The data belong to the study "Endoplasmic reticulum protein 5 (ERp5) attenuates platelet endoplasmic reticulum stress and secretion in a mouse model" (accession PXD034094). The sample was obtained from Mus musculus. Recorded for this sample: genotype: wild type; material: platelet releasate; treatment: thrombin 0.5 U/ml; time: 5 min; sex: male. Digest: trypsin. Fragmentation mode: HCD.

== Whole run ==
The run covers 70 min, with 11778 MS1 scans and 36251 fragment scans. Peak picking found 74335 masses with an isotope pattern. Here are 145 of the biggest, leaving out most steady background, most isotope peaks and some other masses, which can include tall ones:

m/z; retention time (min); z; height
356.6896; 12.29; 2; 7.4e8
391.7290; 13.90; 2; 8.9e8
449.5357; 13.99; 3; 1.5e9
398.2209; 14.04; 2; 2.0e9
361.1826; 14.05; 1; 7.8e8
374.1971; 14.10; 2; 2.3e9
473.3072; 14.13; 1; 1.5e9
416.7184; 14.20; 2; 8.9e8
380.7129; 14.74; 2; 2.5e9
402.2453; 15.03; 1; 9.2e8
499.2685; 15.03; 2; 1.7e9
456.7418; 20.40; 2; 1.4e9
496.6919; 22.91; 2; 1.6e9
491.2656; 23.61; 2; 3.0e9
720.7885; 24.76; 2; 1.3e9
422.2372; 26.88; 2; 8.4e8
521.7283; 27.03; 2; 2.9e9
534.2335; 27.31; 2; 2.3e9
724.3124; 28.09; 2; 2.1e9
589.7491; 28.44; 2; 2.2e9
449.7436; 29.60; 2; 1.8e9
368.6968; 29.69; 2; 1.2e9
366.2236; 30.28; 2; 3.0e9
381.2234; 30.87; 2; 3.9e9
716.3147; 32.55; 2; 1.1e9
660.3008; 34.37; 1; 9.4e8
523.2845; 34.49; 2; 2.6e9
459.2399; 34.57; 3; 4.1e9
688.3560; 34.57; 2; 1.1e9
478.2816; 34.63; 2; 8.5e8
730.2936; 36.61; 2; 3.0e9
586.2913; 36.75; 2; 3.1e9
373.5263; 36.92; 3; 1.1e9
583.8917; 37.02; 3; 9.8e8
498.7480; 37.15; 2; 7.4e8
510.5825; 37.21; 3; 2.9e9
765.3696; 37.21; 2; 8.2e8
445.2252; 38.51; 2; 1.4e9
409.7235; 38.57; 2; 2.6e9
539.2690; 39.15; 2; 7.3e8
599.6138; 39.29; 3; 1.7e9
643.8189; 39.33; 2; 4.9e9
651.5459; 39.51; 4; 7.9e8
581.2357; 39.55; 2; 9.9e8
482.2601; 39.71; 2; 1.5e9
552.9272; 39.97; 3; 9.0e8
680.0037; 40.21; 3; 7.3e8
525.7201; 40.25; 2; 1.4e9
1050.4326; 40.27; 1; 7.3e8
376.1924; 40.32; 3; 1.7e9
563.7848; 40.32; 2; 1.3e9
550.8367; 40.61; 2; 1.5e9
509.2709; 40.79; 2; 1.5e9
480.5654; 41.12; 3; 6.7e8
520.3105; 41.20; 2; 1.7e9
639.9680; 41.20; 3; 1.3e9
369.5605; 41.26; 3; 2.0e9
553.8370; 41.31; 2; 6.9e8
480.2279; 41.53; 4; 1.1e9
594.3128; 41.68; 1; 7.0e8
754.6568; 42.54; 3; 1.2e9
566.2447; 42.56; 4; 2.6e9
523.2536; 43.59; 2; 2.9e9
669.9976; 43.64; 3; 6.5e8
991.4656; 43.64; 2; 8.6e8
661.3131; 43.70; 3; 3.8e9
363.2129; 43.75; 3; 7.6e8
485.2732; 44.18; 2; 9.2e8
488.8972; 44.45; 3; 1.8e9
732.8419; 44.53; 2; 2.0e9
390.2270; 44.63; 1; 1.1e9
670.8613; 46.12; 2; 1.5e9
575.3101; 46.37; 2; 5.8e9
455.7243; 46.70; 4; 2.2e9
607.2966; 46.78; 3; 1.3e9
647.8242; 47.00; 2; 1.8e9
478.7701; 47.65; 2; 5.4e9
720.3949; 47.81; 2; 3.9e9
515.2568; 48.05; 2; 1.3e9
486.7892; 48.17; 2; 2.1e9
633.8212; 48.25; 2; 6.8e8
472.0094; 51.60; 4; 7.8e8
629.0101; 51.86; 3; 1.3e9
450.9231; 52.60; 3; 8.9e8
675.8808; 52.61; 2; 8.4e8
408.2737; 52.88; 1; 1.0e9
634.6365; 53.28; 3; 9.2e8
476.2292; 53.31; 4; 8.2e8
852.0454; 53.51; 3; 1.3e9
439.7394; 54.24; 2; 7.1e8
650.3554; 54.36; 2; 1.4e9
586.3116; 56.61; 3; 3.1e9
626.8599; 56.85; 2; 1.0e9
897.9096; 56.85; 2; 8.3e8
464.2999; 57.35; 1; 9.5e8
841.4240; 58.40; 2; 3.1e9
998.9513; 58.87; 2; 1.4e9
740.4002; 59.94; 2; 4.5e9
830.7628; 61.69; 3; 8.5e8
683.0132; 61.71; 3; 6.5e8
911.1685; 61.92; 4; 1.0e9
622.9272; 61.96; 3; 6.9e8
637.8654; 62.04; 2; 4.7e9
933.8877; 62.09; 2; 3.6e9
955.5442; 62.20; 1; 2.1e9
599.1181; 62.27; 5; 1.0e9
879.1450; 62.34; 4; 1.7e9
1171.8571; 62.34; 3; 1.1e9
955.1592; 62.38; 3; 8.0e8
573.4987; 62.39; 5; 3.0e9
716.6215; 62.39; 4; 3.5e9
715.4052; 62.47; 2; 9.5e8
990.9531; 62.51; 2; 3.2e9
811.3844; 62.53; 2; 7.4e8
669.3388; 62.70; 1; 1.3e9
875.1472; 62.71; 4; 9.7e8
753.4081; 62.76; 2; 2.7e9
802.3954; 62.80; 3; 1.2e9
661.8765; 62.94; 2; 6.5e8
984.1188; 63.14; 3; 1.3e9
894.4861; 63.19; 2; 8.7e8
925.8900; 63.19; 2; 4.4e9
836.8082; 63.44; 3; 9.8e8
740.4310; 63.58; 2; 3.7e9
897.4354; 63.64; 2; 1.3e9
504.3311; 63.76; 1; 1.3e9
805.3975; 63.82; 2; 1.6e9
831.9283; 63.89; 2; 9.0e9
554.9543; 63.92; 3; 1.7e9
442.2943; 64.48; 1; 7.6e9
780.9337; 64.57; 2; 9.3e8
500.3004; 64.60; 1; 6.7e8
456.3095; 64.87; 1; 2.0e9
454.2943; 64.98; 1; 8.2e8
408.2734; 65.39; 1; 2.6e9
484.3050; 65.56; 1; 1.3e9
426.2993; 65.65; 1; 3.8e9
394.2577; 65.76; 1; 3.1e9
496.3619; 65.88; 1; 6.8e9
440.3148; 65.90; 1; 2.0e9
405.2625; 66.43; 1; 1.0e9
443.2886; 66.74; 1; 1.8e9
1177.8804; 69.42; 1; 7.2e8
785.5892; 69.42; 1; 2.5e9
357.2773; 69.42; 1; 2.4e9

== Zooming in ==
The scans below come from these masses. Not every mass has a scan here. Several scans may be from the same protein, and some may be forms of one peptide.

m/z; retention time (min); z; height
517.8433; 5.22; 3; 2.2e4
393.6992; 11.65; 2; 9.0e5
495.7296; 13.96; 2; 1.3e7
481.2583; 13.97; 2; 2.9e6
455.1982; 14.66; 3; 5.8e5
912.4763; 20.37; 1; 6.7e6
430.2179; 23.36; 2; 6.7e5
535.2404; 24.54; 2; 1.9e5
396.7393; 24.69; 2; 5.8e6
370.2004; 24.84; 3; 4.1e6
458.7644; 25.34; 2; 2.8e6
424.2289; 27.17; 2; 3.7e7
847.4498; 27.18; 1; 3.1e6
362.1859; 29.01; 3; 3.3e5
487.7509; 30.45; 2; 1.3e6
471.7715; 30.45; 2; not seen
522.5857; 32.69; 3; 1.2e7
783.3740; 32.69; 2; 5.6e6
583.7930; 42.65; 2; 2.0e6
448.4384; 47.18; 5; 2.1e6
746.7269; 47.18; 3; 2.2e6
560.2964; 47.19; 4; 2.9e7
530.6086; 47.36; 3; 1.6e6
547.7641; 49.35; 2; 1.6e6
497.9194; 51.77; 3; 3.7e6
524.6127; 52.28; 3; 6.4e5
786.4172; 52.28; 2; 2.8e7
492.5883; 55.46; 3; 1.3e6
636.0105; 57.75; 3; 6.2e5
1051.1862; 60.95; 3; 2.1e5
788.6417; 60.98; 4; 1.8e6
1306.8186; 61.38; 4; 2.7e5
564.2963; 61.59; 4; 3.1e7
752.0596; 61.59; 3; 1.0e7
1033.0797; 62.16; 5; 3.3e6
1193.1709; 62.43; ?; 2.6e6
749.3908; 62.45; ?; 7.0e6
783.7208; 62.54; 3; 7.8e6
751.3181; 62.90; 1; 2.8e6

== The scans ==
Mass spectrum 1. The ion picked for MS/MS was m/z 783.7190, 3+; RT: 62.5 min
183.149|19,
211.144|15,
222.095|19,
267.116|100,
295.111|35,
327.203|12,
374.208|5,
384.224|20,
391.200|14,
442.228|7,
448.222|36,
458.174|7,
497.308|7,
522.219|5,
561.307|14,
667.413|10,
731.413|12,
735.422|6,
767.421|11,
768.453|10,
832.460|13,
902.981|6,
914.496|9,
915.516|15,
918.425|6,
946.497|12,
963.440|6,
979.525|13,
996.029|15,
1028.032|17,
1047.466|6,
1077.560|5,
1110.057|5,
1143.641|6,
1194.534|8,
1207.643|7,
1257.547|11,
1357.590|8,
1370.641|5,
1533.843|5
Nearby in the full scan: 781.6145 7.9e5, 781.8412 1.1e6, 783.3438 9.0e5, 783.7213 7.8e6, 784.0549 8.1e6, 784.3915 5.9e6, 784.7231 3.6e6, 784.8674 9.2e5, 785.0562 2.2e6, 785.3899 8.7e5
Possible sequences:
1. MYYSGVDPTKDIFTGLIGPM[+15.9949]K, 0.99
Source protein: Ceruloplasmin (Cp, Q61147)
Fragment assignments: 267.12: a2, 448.22: y4, 295.11: b2, 384.22: y4-CH4SO, 1028.03: y19^2, 996.03: y19-CH4SO^2, 391.20: y3, 561.31: y5, 832.46: y8, 979.53: y9, 327.20: y3-CH4SO, 946.50: y18^2, 731.41: y7, 767.42: y14^2, 1257.55: b11, 667.41: y7-CH4SO, 914.50: y18-CH4SO^2, 1207.64: y11, 497.31: y5-CH4SO, 442.23: int. DPTK, 458.17: b3, 1143.64: y11-CH4SO, 735.42: y14-CH4SO^2, 902.98: y17^2, 1533.84: y14, 1370.64: b12

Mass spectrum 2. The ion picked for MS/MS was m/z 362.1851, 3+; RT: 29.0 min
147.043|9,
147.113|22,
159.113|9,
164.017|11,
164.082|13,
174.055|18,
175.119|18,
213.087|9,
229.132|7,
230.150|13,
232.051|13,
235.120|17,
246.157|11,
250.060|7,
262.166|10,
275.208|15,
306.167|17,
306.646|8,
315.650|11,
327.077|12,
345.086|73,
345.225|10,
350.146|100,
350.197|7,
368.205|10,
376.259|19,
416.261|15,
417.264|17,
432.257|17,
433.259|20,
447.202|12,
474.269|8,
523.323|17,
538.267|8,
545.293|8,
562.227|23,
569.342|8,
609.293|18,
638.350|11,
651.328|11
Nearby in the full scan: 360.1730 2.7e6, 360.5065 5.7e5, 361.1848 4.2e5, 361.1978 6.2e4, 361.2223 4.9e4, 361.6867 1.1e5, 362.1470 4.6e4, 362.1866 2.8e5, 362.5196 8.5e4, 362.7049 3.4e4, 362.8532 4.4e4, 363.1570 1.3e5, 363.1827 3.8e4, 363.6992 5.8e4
Possible sequences:
1. [+26.0157]-HADPDFTKK, 0.80
Source protein: Inter-alpha-trypsin inhibitor heavy chain H2 (Itih2, Q61703), if the peptide is right
Fragment assignments: 350.15: b3, 562.23: b5, 147.11: y1, 376.26: y3, 235.12: b2, 523.32: y4, 275.21: y2, 230.15: int. TK, 164.08: b1, 447.20: b4, 638.35: y5, 368.21: y6^2, 262.17: y4^2, 213.09: int. DP

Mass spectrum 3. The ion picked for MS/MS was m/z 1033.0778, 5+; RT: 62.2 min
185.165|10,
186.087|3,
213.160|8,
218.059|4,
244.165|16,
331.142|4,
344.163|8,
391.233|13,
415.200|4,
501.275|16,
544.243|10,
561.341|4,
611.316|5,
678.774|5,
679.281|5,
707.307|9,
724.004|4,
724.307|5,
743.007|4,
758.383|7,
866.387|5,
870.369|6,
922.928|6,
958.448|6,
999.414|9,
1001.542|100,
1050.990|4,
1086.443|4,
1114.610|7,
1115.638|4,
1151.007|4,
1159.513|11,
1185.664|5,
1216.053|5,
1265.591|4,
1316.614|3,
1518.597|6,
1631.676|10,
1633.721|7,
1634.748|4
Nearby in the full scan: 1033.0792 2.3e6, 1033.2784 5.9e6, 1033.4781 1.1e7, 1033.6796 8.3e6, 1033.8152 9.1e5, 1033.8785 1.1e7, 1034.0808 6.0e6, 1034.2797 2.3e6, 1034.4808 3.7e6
Possible sequences: no reliable match

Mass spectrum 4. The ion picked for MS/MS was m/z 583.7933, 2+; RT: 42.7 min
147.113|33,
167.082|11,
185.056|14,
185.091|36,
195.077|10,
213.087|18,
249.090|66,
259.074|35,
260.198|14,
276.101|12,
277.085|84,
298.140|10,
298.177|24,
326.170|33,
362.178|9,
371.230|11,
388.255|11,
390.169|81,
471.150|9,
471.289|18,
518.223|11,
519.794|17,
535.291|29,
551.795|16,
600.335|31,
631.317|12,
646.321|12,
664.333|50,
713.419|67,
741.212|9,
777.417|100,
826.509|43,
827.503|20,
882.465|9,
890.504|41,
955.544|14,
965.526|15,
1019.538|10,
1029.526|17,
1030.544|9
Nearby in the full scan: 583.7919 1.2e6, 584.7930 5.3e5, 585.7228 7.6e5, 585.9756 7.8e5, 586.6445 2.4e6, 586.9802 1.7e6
Possible sequences:
1. M[+15.9949]EILEM[+15.9949]QLK, 0.99
Source protein: Tropomyosin alpha-4 chain (Tpm4, Q6IRU2)
Fragment assignments: 777.42: y6, 277.09: b2, 390.17: b3, 713.42: y6-CH4SO, 249.09: a2, 664.33: y5, 890.50: y7, 259.07: b2-H2O, 326.17: b3-CH4SO, 147.11: y1, 600.34: y5-CH4SO, 535.29: y4, 471.29: y4-CH4SO, 213.09: b2-CH4SO, 551.80: precursor-CH4SO^2, 260.20: y2, 955.54: y8-CH4SO, 276.10: int. M[+15.9949]Q, 646.32: y5-H2O, 371.23: y3-NH3, 388.26: y3, 1019.54: y8, 362.18: a3

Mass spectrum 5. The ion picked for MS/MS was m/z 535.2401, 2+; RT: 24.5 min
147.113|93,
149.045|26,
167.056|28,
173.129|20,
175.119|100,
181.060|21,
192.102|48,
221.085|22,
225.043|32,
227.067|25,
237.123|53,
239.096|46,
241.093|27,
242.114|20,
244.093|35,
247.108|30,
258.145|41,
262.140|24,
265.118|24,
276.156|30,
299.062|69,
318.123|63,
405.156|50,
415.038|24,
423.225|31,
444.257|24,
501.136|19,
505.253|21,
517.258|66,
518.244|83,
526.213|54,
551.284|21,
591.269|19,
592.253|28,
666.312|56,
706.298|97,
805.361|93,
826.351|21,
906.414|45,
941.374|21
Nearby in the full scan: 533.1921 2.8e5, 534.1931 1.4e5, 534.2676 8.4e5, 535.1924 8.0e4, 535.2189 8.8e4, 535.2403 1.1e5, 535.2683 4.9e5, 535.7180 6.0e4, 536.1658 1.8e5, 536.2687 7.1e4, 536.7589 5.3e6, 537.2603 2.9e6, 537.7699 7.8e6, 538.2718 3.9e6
Possible sequences:
1. YTVNQC[+57.0215]Q[+0.9840]R, 0.35
2. YTVN[+0.9840]QC[+57.0215]QR, 0.35
3. YTVNQ[+0.9840]C[+57.0215]QR, 0.30
Source protein: Ceruloplasmin (Cp, Q61147)
Fragment assignments, taking the likeliest candidate: 175.12: y1, 706.30: y5, 805.36: y6, 237.12: a2, 906.41: y7, 247.11: b2-H2O, 592.25: y4, 265.12: b2

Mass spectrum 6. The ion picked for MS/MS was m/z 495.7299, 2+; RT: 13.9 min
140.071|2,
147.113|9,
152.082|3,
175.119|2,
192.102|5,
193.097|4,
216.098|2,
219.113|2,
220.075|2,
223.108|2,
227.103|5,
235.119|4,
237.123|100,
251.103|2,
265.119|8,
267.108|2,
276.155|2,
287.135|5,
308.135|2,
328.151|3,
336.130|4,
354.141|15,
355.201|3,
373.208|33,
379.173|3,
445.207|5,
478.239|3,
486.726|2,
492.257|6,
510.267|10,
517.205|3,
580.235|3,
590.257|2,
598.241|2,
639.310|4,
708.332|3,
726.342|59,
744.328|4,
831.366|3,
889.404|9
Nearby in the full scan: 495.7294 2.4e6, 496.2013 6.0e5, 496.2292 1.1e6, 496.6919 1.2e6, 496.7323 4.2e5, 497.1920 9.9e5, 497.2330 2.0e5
Possible sequences:
1. TYSEHPEK, 0.99
Source protein: Ceruloplasmin (Cp, Q61147)
Fragment assignments: 237.12: a2, 726.34: y6, 373.21: y3, 354.14: int. SEH, 510.27: y4, 147.11: y1, 889.40: y7, 265.12: b2, 492.26: y4-H2O, 445.21: y7^2, 227.10: int. PE, 336.13: int. SEH-H2O, 235.12: int. HP, 639.31: y5, 708.33: y6-H2O, 517.21: int. YSEH, 355.20: y3-H2O, 223.11: int. YS-CO, 276.16: y2, 251.10: int. YS, 267.11: int. EH, 486.73: precursor-H2O^2

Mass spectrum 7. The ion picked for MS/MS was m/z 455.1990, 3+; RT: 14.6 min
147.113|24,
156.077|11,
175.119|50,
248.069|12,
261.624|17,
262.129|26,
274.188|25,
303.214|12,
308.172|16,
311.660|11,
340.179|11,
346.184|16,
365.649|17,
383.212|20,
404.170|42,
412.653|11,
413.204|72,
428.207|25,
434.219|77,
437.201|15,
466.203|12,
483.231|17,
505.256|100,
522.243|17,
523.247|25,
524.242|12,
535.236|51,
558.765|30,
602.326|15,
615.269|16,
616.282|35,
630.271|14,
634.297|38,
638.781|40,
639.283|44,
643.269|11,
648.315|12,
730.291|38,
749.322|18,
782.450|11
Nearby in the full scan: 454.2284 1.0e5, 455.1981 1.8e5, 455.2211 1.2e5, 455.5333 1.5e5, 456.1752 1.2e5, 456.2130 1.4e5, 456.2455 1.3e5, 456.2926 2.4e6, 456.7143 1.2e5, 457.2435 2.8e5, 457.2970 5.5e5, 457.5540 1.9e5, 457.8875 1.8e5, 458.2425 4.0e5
Possible sequences:
1. SC[+57.0215]RPNDEAC[+57.0215]VR, 0.99
Source protein: Fibulin-1 (Fbln1, Q08879)
Fragment assignments: 505.26: y4, 434.22: y3, 175.12: y1, 639.28: y10^2 isotope, 404.17: b3, 638.78: y10^2, 730.29: b6, 634.30: y5, 616.28: y5-H2O, 558.77: y9^2, 274.19: y2, 749.32: y6, 483.23: int. RPND, 365.65: b6^2, 615.27: b5, 630.27: y10-NH3^2, 248.07: b2

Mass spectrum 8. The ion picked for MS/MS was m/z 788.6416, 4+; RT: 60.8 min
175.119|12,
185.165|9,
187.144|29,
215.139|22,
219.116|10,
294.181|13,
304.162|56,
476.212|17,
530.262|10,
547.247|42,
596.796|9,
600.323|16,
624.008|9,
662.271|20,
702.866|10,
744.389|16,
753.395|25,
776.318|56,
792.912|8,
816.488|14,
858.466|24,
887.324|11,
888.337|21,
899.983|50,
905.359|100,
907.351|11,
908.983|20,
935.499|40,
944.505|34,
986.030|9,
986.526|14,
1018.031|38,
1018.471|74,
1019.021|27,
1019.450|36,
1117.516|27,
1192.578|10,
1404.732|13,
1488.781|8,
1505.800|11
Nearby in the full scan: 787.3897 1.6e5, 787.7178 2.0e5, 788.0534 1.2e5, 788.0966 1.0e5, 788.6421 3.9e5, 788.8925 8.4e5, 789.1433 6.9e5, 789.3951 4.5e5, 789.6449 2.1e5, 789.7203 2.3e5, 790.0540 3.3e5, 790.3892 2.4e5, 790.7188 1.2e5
Possible sequences:
1. TILQM[+15.9949]SLDHHIVTPLTAM[+15.9949]VIENDAGDER, 0.99
Source protein: Inter-alpha-trypsin inhibitor heavy chain H2 (Itih2, Q61703)
Fragment assignments: 905.36: y8, 776.32: y7, 304.16: y2, 899.98: b16-H2O^2, 547.25: y5, 935.50: b17-H2O^2, 1018.03: b18^2, 944.51: b17^2, 187.14: a2, 1117.52: y10, 753.40: b13^2, 858.47: b15^2, 215.14: b2, 888.34: y8-NH3, 908.98: b16^2, 662.27: y6, 476.21: y4, 744.39: b13-H2O^2, 1404.73: b12, 175.12: y1, 530.26: int. PLTAM[+15.9949], 702.87: b12^2, 1192.58: b10, 596.80: b10^2, 792.91: b14-H2O^2

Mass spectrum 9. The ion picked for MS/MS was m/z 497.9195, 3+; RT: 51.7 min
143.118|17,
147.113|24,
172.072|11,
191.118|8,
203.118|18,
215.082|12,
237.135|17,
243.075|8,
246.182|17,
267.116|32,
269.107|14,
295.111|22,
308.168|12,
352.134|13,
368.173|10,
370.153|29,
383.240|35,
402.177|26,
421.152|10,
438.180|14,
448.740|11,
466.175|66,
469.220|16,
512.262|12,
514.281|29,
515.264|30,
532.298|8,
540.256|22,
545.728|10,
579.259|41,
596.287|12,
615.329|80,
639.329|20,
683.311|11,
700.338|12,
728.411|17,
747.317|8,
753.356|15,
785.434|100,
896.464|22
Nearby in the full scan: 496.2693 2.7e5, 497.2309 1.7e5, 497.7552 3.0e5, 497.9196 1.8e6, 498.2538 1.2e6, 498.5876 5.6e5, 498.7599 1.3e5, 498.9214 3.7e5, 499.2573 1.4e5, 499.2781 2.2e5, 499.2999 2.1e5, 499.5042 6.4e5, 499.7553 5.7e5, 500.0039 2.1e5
Possible sequences:
1. M[+15.9949]FGNLQGLTMHVK, 0.99
Source protein: Ceruloplasmin (Cp, Q61147)
Fragment assignments: 785.43: y7, 615.33: y5, 466.18: b4, 579.26: b5, 383.24: y3, 267.12: a2, 515.26: b5-CH4SO, 370.15: int. TMH, 514.28: y4, 402.18: b4-CH4SO, 147.11: y1, 896.46: y8-NH3, 295.11: b2, 246.18: y2, 728.41: y6, 237.14: int. HV, 469.22: int. TMHV, 438.18: a4, 269.11: int. MH, 352.13: b3, 700.34: b7-CH4SO, 308.17: y5^2, 448.74: y8-NH3^2, 172.07: int. GN, 368.17: int. MHV, 747.32: b7-NH3

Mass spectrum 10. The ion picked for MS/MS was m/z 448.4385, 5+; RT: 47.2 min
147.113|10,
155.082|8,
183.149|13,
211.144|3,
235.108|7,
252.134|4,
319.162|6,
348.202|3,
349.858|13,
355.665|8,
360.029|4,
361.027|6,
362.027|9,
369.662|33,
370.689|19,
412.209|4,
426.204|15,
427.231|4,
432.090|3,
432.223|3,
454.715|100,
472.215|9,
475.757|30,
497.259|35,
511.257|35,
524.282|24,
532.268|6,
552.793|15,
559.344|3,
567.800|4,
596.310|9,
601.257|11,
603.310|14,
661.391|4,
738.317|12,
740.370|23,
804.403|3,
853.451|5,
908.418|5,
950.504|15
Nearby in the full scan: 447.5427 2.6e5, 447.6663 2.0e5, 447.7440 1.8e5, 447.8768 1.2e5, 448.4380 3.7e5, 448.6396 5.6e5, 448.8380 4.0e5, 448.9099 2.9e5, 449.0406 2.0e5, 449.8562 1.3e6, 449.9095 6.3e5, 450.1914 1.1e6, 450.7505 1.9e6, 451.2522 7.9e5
Possible sequences:
1. RAEDEHLGILGPPIHANVGDK, 0.99
Source protein: Ceruloplasmin (Cp, Q61147)
Fragment assignments: 454.72: b8^2, 511.26: b9^2, 369.66: b6^2, 475.76: y9^2, 524.28: y10^2, 740.37: y7, 370.69: y7^2, 950.50: y9, 426.20: b7^2, 552.79: y11^2, 603.31: y6, 349.86: y10^3, 183.15: int. PI-CO, 738.32: b6, 601.26: b5, 147.11: y1, 596.31: b11^2, 472.22: b4, 155.08: int. GP, 532.27: y5, 319.16: y3, 853.45: y8, 908.42: b8, 427.23: y8^2, 567.80: b10^2, 252.13: int. GPP, 348.20: int. PIH, 211.14: int. PI

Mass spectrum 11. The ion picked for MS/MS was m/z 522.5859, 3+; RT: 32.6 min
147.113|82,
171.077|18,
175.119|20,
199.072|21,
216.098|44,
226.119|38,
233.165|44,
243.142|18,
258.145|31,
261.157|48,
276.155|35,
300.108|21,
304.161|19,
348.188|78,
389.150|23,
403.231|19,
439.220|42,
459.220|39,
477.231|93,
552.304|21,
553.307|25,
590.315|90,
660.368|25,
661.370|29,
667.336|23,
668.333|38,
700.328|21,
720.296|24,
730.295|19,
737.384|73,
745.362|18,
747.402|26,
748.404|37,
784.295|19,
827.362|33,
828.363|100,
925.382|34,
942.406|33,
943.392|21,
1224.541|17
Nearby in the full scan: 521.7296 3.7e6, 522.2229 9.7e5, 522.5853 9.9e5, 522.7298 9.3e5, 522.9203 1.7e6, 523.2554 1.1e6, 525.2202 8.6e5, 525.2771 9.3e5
Possible sequences:
1. VNKDNEEFLESNK, 0.99
Source protein: Ceruloplasmin (Cp, Q61147)
Fragment assignments: 477.23: y4, 590.32: y5, 147.11: y1, 348.19: y3, 737.38: y6, 261.16: y2, 459.22: y4-H2O, 700.33: b6, 1224.54: y10

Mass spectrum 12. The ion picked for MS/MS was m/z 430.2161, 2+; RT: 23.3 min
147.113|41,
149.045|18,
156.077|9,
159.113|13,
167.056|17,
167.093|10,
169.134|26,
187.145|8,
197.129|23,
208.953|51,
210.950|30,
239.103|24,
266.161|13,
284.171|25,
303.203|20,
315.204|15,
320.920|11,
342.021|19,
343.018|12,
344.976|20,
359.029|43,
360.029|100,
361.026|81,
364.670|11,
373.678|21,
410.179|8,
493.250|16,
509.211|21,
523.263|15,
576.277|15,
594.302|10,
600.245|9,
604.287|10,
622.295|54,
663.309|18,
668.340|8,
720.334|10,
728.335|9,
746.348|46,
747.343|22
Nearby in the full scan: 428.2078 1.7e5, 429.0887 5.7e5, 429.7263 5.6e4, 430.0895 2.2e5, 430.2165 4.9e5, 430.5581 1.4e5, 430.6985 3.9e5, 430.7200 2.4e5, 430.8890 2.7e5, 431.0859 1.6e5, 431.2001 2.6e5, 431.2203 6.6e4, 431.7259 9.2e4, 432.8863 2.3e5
Possible sequences: unidentified

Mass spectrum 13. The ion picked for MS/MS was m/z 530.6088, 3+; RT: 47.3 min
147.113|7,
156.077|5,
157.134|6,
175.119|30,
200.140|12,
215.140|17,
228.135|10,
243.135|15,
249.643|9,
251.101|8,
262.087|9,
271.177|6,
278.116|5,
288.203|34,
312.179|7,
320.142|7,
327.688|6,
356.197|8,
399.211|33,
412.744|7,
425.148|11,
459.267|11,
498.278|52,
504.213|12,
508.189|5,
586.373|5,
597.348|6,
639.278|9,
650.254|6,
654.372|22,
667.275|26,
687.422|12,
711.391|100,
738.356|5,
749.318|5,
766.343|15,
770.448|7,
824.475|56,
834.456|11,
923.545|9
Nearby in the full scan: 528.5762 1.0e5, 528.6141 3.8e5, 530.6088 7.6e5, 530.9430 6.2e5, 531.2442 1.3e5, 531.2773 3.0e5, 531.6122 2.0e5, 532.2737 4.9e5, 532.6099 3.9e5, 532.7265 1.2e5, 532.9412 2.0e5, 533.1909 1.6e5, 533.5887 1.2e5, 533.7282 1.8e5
Possible sequences:
1. LEM[+15.9949]NYVLGGVVSHR, 0.99
Source protein: Fibulin-1 (Fbln1, Q08879)
Fragment assignments: 711.39: y7, 824.48: y8, 498.28: y4, 399.21: y3, 175.12: y1, 667.28: b5, 654.37: y6, 215.14: a2, 766.34: b6, 243.14: b2, 504.21: b4, 425.15: int. M[+15.9949]NY, 228.14: int. LGG, 639.28: a5, 923.55: y9, 262.09: int. M[+15.9949]N, 249.64: y4^2, 356.20: y7^2, 412.74: y8^2, 312.18: y2, 597.35: y5, 650.25: b5-NH3, 327.69: y6^2, 749.32: b6-NH3, 278.12: int. NY

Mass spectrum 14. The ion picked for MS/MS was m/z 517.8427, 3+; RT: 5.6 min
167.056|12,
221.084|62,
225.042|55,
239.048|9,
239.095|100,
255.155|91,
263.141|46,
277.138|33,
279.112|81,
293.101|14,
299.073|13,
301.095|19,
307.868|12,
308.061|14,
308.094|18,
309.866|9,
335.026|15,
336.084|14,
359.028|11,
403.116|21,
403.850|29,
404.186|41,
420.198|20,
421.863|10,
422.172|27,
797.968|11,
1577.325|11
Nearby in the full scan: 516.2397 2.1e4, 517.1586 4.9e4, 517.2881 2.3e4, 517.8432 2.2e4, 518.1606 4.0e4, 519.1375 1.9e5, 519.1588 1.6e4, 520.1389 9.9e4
Possible sequences: unassigned

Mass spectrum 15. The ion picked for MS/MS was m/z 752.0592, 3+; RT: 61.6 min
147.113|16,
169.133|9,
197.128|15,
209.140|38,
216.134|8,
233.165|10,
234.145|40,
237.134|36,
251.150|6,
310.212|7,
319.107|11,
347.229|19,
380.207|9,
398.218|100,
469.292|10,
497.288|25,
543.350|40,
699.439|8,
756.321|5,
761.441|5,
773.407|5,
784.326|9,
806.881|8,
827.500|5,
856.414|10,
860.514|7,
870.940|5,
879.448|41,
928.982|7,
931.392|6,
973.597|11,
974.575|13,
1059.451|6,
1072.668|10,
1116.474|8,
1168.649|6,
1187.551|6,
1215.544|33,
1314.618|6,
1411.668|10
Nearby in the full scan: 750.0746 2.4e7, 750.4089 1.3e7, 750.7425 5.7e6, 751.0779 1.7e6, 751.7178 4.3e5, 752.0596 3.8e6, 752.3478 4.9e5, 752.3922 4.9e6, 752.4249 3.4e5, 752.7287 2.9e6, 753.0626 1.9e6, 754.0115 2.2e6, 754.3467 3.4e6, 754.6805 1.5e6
Possible sequences:
1. FLHVPDTFEGHFQGVPVISK, 0.99
Source protein: Inter-alpha-trypsin inhibitor heavy chain H2 (Itih2, Q61703)
Fragment assignments: 398.22: b3, 879.45: y16^2, 543.35: y5, 234.15: y2, 209.14: int. HV-CO, 237.13: int. HV, 497.29: b4, 347.23: y3, 147.11: y1, 197.13: int. VP, 974.58: y9, 233.17: a2, 469.29: a4, 856.41: b15^2, 169.13: int. VP-CO, 380.21: b3-H2O, 699.44: y7, 216.13: y2-H2O, 806.88: b14^2, 928.98: y17^2, 310.21: int. PVI, 1168.65: y11, 251.15: int. LH, 827.50: y8, 870.94: y16-NH3^2, 773.41: y14^2

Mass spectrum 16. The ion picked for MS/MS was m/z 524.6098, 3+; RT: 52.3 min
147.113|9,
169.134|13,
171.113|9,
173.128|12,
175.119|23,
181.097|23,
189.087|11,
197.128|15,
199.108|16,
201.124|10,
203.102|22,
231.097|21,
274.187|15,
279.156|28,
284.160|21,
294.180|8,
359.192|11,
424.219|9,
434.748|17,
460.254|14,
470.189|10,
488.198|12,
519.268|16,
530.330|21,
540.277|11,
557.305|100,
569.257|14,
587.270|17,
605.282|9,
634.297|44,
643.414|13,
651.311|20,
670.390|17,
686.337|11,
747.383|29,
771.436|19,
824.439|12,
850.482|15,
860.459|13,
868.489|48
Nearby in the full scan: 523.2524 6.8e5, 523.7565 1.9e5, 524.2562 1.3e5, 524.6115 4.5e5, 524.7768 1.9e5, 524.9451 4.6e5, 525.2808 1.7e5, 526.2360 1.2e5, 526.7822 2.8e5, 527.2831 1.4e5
Possible sequences:
1. TESSTVVPTLPGEVR, 0.90
Source protein: Ceruloplasmin (Cp, Q61147)
Fragment assignments: 557.31: y5, 868.49: y8, 279.16: y5^2, 175.12: y1, 181.10: int. PT-H2O, 203.10: a2, 231.10: b2, 771.44: y7, 670.39: y6, 587.27: b6-H2O, 434.75: y8^2, 199.11: int. PT, 850.48: y8-H2O, 197.13: int. VP, 274.19: y2, 460.25: y4, 169.13: int. VP-CO, 488.20: b5-H2O, 173.13: int. TV-CO, 189.09: int. ST, 686.34: b7-H2O, 540.28: y5-NH3, 201.12: int. TV, 605.28: b6, 171.11: int. PT-CO

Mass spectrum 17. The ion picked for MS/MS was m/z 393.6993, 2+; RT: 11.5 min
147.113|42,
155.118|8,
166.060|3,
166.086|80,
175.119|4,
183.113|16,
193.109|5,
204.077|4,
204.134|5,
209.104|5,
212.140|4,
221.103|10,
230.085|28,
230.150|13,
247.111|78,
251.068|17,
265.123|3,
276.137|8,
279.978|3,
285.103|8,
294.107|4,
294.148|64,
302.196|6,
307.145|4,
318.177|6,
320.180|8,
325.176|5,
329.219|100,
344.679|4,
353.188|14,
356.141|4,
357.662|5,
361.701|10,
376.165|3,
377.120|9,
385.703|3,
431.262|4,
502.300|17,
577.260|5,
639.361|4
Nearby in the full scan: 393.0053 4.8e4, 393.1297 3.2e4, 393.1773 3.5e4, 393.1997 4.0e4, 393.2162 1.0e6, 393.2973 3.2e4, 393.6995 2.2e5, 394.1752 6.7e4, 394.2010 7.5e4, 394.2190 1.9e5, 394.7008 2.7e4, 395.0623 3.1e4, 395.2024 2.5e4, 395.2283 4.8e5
Possible sequences:
1. M[+15.9949]HAINGK, 0.99
Source protein: Ceruloplasmin (Cp, Q61147) (or a close relative)
Fragment assignments: 147.11: y1, 502.30: y5, 221.10: b2-CH4SO, 361.70: precursor-CH4SO^2, 285.10: b2, 320.18: y6^2, 318.18: y3, 204.13: y2, 431.26: y4, 639.36: y6, 356.14: b3

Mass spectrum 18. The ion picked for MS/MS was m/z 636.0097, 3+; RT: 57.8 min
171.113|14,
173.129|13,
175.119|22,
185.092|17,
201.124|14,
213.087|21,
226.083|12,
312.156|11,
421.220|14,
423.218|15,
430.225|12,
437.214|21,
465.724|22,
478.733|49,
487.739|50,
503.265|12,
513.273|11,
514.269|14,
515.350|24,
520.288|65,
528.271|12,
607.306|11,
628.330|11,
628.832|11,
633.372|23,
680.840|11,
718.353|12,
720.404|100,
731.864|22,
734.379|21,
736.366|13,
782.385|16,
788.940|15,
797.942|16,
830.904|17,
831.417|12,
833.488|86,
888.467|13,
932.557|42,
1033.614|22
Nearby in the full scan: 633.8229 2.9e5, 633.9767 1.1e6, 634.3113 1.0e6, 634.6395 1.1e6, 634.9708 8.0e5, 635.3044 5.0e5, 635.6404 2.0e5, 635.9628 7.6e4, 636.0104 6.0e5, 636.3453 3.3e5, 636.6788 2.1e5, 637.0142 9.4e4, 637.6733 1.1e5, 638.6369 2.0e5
Possible sequences:
1. DPVHTVSHTVISLPTFR, 0.99
Source protein: Fibulin-1 (Fbln1, Q08879)
Fragment assignments: 720.40: y6, 833.49: y7, 520.29: y4, 487.74: b9^2, 478.73: b9-H2O^2, 932.56: y8, 633.37: y5, 1033.61: y9, 175.12: y1, 437.21: b8^2, 213.09: b2, 185.09: a2, 797.94: y14^2, 788.94: y14-H2O^2, 201.12: int. TV, 173.13: int. TV-CO, 736.37: b7, 528.27: b10-H2O^2, 718.35: b7-H2O, 503.27: y4-NH3, 628.83: b12-H2O^2 isotope, 628.33: b12-H2O^2, 312.16: b3

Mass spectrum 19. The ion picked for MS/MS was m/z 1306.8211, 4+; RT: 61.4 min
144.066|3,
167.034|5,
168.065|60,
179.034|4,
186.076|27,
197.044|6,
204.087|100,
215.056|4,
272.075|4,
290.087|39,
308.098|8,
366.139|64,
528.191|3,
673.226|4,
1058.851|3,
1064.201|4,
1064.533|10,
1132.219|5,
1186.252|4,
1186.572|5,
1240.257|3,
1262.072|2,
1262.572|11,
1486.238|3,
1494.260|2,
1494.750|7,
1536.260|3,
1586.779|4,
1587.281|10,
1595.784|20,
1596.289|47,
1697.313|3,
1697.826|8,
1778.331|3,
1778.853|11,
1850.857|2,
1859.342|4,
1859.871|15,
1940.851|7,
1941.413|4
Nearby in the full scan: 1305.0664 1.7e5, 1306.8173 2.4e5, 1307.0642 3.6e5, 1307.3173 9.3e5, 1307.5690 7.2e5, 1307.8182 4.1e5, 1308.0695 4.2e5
Possible sequences: not identified

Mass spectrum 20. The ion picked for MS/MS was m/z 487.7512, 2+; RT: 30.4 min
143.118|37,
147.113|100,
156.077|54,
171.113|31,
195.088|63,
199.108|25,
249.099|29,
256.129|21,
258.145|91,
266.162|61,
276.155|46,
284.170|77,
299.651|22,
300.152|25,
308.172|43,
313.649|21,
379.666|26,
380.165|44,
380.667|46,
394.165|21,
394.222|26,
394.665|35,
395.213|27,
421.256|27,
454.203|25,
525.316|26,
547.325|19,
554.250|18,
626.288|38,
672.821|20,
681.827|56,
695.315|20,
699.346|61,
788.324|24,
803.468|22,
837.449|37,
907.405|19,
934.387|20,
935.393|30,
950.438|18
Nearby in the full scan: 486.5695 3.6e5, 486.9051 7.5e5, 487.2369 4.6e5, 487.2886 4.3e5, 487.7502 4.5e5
Possible sequences:
1. HGILYDEK, 0.99
Source protein: Complement factor H-related 1 (Cfhr1, Q61406)
Fragment assignments: 147.11: y1, 258.15: y2-H2O, 195.09: b2, 699.35: b6, 276.16: y2, 308.17: b3, 421.26: b4, 554.25: y4

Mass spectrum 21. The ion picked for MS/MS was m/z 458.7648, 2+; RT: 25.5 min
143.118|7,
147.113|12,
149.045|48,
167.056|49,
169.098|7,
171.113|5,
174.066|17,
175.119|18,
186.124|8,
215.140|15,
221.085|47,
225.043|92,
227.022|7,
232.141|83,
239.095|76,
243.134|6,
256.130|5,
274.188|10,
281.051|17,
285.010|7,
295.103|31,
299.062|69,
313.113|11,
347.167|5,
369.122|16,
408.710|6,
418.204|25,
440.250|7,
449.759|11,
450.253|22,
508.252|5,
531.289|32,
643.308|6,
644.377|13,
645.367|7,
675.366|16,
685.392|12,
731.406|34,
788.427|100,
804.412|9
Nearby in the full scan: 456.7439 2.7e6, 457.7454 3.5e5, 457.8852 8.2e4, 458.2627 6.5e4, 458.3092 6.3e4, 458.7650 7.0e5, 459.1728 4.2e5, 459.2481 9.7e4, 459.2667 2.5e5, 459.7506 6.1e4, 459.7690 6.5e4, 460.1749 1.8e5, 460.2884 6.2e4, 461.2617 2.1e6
Possible sequences:
1. KGSLLADGR, 0.99
Source protein: Ceruloplasmin (Cp, Q61147)
Fragment assignments: 788.43: y8, 232.14: y2, 731.41: y7, 531.29: y5, 418.20: y4, 450.25: precursor-NH3^2, 175.12: y1, 644.38: y6, 685.39: b7, 449.76: precursor-H2O^2, 186.12: b2, 169.10: b2-NH3, 256.13: b3-NH3, 347.17: y3

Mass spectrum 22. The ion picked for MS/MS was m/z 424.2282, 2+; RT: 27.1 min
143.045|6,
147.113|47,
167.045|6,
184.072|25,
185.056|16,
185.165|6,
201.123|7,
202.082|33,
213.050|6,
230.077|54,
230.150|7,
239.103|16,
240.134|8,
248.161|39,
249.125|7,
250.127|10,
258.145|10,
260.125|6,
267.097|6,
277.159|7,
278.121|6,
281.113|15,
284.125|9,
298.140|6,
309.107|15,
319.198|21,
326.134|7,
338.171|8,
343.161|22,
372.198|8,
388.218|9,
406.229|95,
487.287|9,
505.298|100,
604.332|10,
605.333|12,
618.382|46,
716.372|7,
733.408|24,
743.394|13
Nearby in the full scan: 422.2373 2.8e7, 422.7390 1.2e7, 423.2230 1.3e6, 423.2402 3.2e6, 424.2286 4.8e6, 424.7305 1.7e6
Possible sequences:
1. NDLVSATK, 0.99
Source protein: Inter-alpha-trypsin inhibitor heavy chain H2 (Itih2, Q61703)
Fragment assignments: 505.30: y5, 406.23: y4, 230.08: b2, 147.11: y1, 618.38: y6, 248.16: y2, 202.08: a2, 733.41: y7, 343.16: b3, 319.20: y3, 258.15: int. VSA, 388.22: y4-H2O, 487.29: y5-H2O, 240.13: int. VSA-H2O, 326.13: b3-NH3, 230.15: y2-H2O, 213.05: b2-NH3, 260.13: int. SAT

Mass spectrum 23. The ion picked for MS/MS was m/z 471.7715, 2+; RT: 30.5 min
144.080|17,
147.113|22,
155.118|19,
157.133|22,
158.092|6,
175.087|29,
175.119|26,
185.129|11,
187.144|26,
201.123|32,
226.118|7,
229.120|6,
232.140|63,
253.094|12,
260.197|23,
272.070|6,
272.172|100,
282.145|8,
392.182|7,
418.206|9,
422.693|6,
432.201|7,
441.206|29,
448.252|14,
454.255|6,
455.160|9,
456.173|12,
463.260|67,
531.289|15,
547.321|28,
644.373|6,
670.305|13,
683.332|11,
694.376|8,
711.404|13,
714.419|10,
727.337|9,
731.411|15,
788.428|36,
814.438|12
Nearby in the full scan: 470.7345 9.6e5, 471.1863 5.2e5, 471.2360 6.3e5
Relative to scan 21, this peptide measures about 26.01 Da heavier. Shared peaks include that scan's y1, y2, y4, y5, y6, y7 and y8. Moved by the same mass: scan 21's b7 to 711.40.
Possible sequences:
1. [+26.0157]-KGSLLADGR, 0.90
Source protein: Ceruloplasmin (Cp, Q61147)
Fragment assignments: 463.26: precursor-NH3^2, 232.14: y2, 788.43: y8, 175.12: y1, 155.12: b1, 531.29: y5, 731.41: y7, 711.40: b7, 418.21: y4, 282.15: b3-NH3, 694.38: b7-NH3, 158.09: y1-NH3, 644.37: y6

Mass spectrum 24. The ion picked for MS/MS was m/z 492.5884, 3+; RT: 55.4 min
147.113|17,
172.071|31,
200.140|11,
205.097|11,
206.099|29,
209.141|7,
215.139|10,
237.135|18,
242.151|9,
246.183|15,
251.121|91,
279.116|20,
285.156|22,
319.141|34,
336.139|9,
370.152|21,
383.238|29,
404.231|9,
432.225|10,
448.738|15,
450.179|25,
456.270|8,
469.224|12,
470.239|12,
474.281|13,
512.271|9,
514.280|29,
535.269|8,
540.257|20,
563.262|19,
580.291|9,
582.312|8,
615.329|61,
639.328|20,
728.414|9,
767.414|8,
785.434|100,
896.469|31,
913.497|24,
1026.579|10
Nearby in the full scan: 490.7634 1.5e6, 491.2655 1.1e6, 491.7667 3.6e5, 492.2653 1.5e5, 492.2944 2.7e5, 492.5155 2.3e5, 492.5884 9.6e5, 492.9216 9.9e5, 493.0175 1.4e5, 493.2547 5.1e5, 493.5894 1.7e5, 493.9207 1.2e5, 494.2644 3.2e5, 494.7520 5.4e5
Against scan 9, the neutral mass is about 15.99 Da lighter. The peaks in common include scan 9's y1, y2, y3, y4, y5, y6 and y7. Shifted by that mass: scan 9's b2 to 279.12, b3 to 336.14, b4 to 450.18, b5 to 563.26.
Possible sequences:
1. MFGNLQGLTMHVK, 0.99
Source protein: Ceruloplasmin (Cp, Q61147)
Fragment assignments: 785.43: y7, 251.12: a2, 615.33: y5, 319.14: int. FGN, 896.47: y8-NH3, 172.07: int. GN, 383.24: y3, 514.28: y4, 450.18: b4, 913.50: y8, 285.16: int. GNL, 370.15: int. TMH, 279.12: b2, 563.26: b5, 237.14: int. HV, 147.11: y1, 448.74: y8-NH3^2, 246.18: y2, 469.22: int. TMHV, 205.10: int. FG, 432.23: int. FGNL, 1026.58: y9, 215.14: int. LT, 336.14: b3, 242.15: int. LQ, 728.41: y6, 535.27: a5, 767.41: y7-H2O, 209.14: int. HV-CO

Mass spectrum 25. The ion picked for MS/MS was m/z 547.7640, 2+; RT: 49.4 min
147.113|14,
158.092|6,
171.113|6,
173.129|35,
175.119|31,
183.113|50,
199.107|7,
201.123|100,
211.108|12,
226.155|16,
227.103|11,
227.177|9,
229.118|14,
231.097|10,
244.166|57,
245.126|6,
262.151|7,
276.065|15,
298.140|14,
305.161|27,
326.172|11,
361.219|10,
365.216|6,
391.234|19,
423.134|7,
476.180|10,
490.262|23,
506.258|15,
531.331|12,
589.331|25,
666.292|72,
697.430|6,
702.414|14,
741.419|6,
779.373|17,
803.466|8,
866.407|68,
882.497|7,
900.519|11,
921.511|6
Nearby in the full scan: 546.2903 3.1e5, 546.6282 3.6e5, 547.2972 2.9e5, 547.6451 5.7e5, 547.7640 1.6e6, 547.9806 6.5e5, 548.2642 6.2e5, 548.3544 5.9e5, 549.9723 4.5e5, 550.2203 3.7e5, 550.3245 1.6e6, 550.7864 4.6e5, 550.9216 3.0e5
Possible sequences:
1. EVSLC[+57.0215]DFPK, 0.99
Source protein: Complement factor H-related 1 (Cfhr1, Q61406)
Fragment assignments: 201.12: a2, 666.29: y5, 866.41: y7, 244.17: y2, 391.23: y3, 779.37: y6, 226.16: y2-H2O, 276.07: int. C[+57.0215]D, 506.26: y4, 147.11: y1, 298.14: b3-H2O, 229.12: b2, 211.11: b2-H2O, 476.18: int. SLC[+57.0215]D, 423.13: int. C[+57.0215]DF

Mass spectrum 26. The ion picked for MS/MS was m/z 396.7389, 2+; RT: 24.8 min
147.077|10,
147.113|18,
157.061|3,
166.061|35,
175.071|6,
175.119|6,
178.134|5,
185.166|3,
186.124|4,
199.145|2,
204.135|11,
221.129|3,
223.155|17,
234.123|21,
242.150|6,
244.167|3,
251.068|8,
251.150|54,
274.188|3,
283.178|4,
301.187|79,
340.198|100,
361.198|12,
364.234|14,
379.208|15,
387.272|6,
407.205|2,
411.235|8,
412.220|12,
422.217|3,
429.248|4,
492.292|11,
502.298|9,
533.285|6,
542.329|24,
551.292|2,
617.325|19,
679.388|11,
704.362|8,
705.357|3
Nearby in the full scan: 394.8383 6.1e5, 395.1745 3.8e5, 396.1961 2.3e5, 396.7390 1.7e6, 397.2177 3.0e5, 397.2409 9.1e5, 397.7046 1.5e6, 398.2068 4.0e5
Possible sequences:
1. IHLQPGK, 0.99
Source protein: Inter-alpha-trypsin inhibitor heavy chain H2 (Itih2, Q61703)
Fragment assignments: 340.20: y6^2, 301.19: y3, 251.15: b2, 542.33: y5, 147.11: y1, 223.16: a2, 379.21: int. HLQ, 364.23: b3, 412.22: y4-NH3, 679.39: y6, 204.14: y2, 492.29: b4, 411.24: y4-H2O, 242.15: int. LQ, 429.25: y4, 186.12: y2-H2O, 283.18: y3-H2O

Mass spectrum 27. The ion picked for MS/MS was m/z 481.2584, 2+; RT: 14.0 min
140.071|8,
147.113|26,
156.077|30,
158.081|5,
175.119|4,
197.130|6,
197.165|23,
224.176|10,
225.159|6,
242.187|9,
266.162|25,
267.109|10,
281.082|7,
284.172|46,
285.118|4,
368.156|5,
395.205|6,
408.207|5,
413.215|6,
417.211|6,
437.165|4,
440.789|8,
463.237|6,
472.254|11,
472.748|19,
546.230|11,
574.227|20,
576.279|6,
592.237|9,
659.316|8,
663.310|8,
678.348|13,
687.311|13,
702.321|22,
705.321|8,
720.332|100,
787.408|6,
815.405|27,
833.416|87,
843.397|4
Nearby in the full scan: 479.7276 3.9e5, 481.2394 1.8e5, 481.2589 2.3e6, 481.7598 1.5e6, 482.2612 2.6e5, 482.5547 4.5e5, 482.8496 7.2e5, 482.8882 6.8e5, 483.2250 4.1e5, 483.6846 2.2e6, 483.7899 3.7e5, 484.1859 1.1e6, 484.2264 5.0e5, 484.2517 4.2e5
Possible sequences:
1. KLGSYEHK, 0.99
Source protein: Inter-alpha-trypsin inhibitor heavy chain H2 (Itih2, Q61703)
Fragment assignments: 720.33: y6, 833.42: y7, 284.17: y2, 815.41: b7, 147.11: y1, 266.16: y2-H2O, 702.32: y6-H2O, 472.75: precursor-NH3^2, 678.35: b6, 472.25: precursor-H2O^2, 267.11: int. EH, 224.18: b2-H2O, 242.19: b2, 663.31: y5, 576.28: y4, 225.16: b2-NH3, 413.22: y3, 787.41: a7, 395.21: y3-H2O, 417.21: y7^2, 408.21: b7^2, 437.17: int. GSYE

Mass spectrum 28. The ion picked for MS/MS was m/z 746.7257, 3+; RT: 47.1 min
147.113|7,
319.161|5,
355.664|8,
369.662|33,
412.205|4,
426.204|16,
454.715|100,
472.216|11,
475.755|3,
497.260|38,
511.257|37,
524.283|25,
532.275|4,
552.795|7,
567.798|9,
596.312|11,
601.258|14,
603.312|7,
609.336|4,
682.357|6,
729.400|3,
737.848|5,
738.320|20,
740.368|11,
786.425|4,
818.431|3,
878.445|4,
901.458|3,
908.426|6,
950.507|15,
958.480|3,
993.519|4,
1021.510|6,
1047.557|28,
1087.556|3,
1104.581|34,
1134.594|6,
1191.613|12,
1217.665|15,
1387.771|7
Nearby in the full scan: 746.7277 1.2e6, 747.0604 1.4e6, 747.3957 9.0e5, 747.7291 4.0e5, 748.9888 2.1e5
Same neutral mass as scan 10, at another charge and at about the same time. The peaks in common include that scan's y3, y5, y6, y7, y9, y9^2, y10^2 and y11^2.
Possible sequences:
1. RAEDEHLGILGPPIHANVGDK, 0.99
Source protein: Ceruloplasmin (Cp, Q61147)
Fragment assignments: 454.72: b8^2, 511.26: b9^2, 1104.58: y11, 369.66: b6^2, 1047.56: y10, 524.28: y10^2, 738.32: b6, 426.20: b7^2, 950.51: y9, 1217.67: y12, 601.26: b5, 1191.61: b11, 596.31: b11^2, 472.22: b4, 740.37: y7, 567.80: b10^2, 1387.77: y14, 147.11: y1, 552.80: y11^2, 603.31: y6, 908.43: b8, 1134.59: b10, 1021.51: b9, 319.16: y3, 532.28: y5, 609.34: y12^2, 475.76: y9^2, 818.43: b15^2, 1087.56: y11-NH3

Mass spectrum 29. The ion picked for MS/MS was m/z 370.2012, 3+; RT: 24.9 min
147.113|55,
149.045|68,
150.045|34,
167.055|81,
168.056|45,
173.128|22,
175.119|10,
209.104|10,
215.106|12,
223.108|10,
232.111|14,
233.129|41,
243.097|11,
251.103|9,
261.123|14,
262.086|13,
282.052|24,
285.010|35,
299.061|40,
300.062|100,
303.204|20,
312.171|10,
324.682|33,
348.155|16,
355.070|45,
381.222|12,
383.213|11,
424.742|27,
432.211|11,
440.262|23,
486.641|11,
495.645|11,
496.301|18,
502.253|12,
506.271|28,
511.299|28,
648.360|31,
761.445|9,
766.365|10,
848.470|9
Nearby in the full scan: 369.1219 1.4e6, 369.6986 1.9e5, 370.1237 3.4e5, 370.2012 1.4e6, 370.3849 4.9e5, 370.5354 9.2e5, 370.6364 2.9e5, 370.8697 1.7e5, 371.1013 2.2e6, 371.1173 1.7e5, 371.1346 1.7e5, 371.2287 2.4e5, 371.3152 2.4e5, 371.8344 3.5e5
Possible sequences:
1. PYSIHAHGVK, 0.99
Source protein: Ceruloplasmin (Cp, Q61147)
Fragment assignments: 147.11: y1, 233.13: a2, 324.68: y6^2, 648.36: y6, 511.30: y5, 506.27: y9^2, 424.74: y8^2, 440.26: y4, 303.20: y3, 348.16: b3, 261.12: b2, 381.22: y7^2, 432.21: b8^2, 848.47: y8, 761.45: y7

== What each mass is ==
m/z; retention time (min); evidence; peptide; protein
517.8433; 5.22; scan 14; unknown; -
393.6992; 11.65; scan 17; M[+15.9949]HAINGK; Cp (or a close relative)
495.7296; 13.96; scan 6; TYSEHPEK; Cp
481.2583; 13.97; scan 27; KLGSYEHK; Itih2
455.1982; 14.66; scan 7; SC[+57.0215]RPNDEAC[+57.0215]VR; Fbln1
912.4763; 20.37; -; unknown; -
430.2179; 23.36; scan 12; unknown; -
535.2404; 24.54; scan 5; YTVNQC[+57.0215]Q[+0.9840]R (site uncertain); Cp
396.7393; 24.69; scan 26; IHLQPGK; Itih2
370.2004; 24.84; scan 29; PYSIHAHGVK; Cp
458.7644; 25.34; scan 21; KGSLLADGR; Cp
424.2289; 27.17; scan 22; NDLVSATK; Itih2
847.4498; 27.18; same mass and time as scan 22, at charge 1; NDLVSATK; Itih2
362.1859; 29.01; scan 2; [+26.0157]-HADPDFTKK (uncertain); Itih2, if the peptide is right
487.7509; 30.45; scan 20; HGILYDEK; Cfhr1
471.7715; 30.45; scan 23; [+26.0157]-KGSLLADGR; Cp
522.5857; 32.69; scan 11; VNKDNEEFLESNK; Cp
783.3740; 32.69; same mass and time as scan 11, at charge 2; VNKDNEEFLESNK; Cp
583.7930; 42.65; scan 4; M[+15.9949]EILEM[+15.9949]QLK; Tpm4
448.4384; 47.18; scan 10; RAEDEHLGILGPPIHANVGDK; Cp
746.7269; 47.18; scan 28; RAEDEHLGILGPPIHANVGDK; Cp
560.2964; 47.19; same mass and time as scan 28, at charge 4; RAEDEHLGILGPPIHANVGDK; Cp
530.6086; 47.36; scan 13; LEM[+15.9949]NYVLGGVVSHR; Fbln1
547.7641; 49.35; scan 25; EVSLC[+57.0215]DFPK; Cfhr1
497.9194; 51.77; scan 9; M[+15.9949]FGNLQGLTMHVK; Cp
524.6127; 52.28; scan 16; TESSTVVPTLPGEVR; Cp
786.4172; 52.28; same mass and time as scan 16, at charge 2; TESSTVVPTLPGEVR; Cp
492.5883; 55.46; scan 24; MFGNLQGLTMHVK; Cp
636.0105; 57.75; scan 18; DPVHTVSHTVISLPTFR; Fbln1
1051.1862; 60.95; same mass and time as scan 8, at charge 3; TILQM[+15.9949]SLDHHIVTPLTAM[+15.9949]VIENDAGDER; Itih2
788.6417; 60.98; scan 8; TILQM[+15.9949]SLDHHIVTPLTAM[+15.9949]VIENDAGDER; Itih2
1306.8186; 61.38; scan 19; unknown; -
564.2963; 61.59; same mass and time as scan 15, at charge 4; FLHVPDTFEGHFQGVPVISK; Itih2
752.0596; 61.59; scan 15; FLHVPDTFEGHFQGVPVISK; Itih2
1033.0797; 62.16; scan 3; unknown; -
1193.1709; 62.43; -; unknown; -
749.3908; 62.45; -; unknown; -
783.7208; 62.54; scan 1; MYYSGVDPTKDIFTGLIGPM[+15.9949]K; Cp
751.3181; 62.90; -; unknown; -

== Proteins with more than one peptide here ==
- Scans 1, 5, 6, 9, 10, 11, 16, 17, 21, 23, 24, 28 and 29: 10 peptides of Ceruloplasmin (Cp, Q61147). These scans cover residues 533-553, 557-565, 708-715, 794-814, 826-850 and 932-972 of its 1061 residues. 1 of the peptides could also come from a close relative.
- Scans 7, 13 and 18: 3 peptides of Fibulin-1 (Fbln1, Q08879). These scans cover residues 582-609 and 678-691 of its 705 residues.
- Scans 8, 15, 22, 26 and 27: 5 peptides of Inter-alpha-trypsin inhibitor heavy chain H2 (Itih2, Q61703). These scans cover residues 190-204, 223-242, 360-367 and 611-638 of its 946 residues. Scan 2 may belong here too.
- Scans 20 and 25: 2 peptides of Complement factor H-related 1 (Cfhr1, Q61406). These scans cover residues 24-32 and 35-42 of its 343 residues.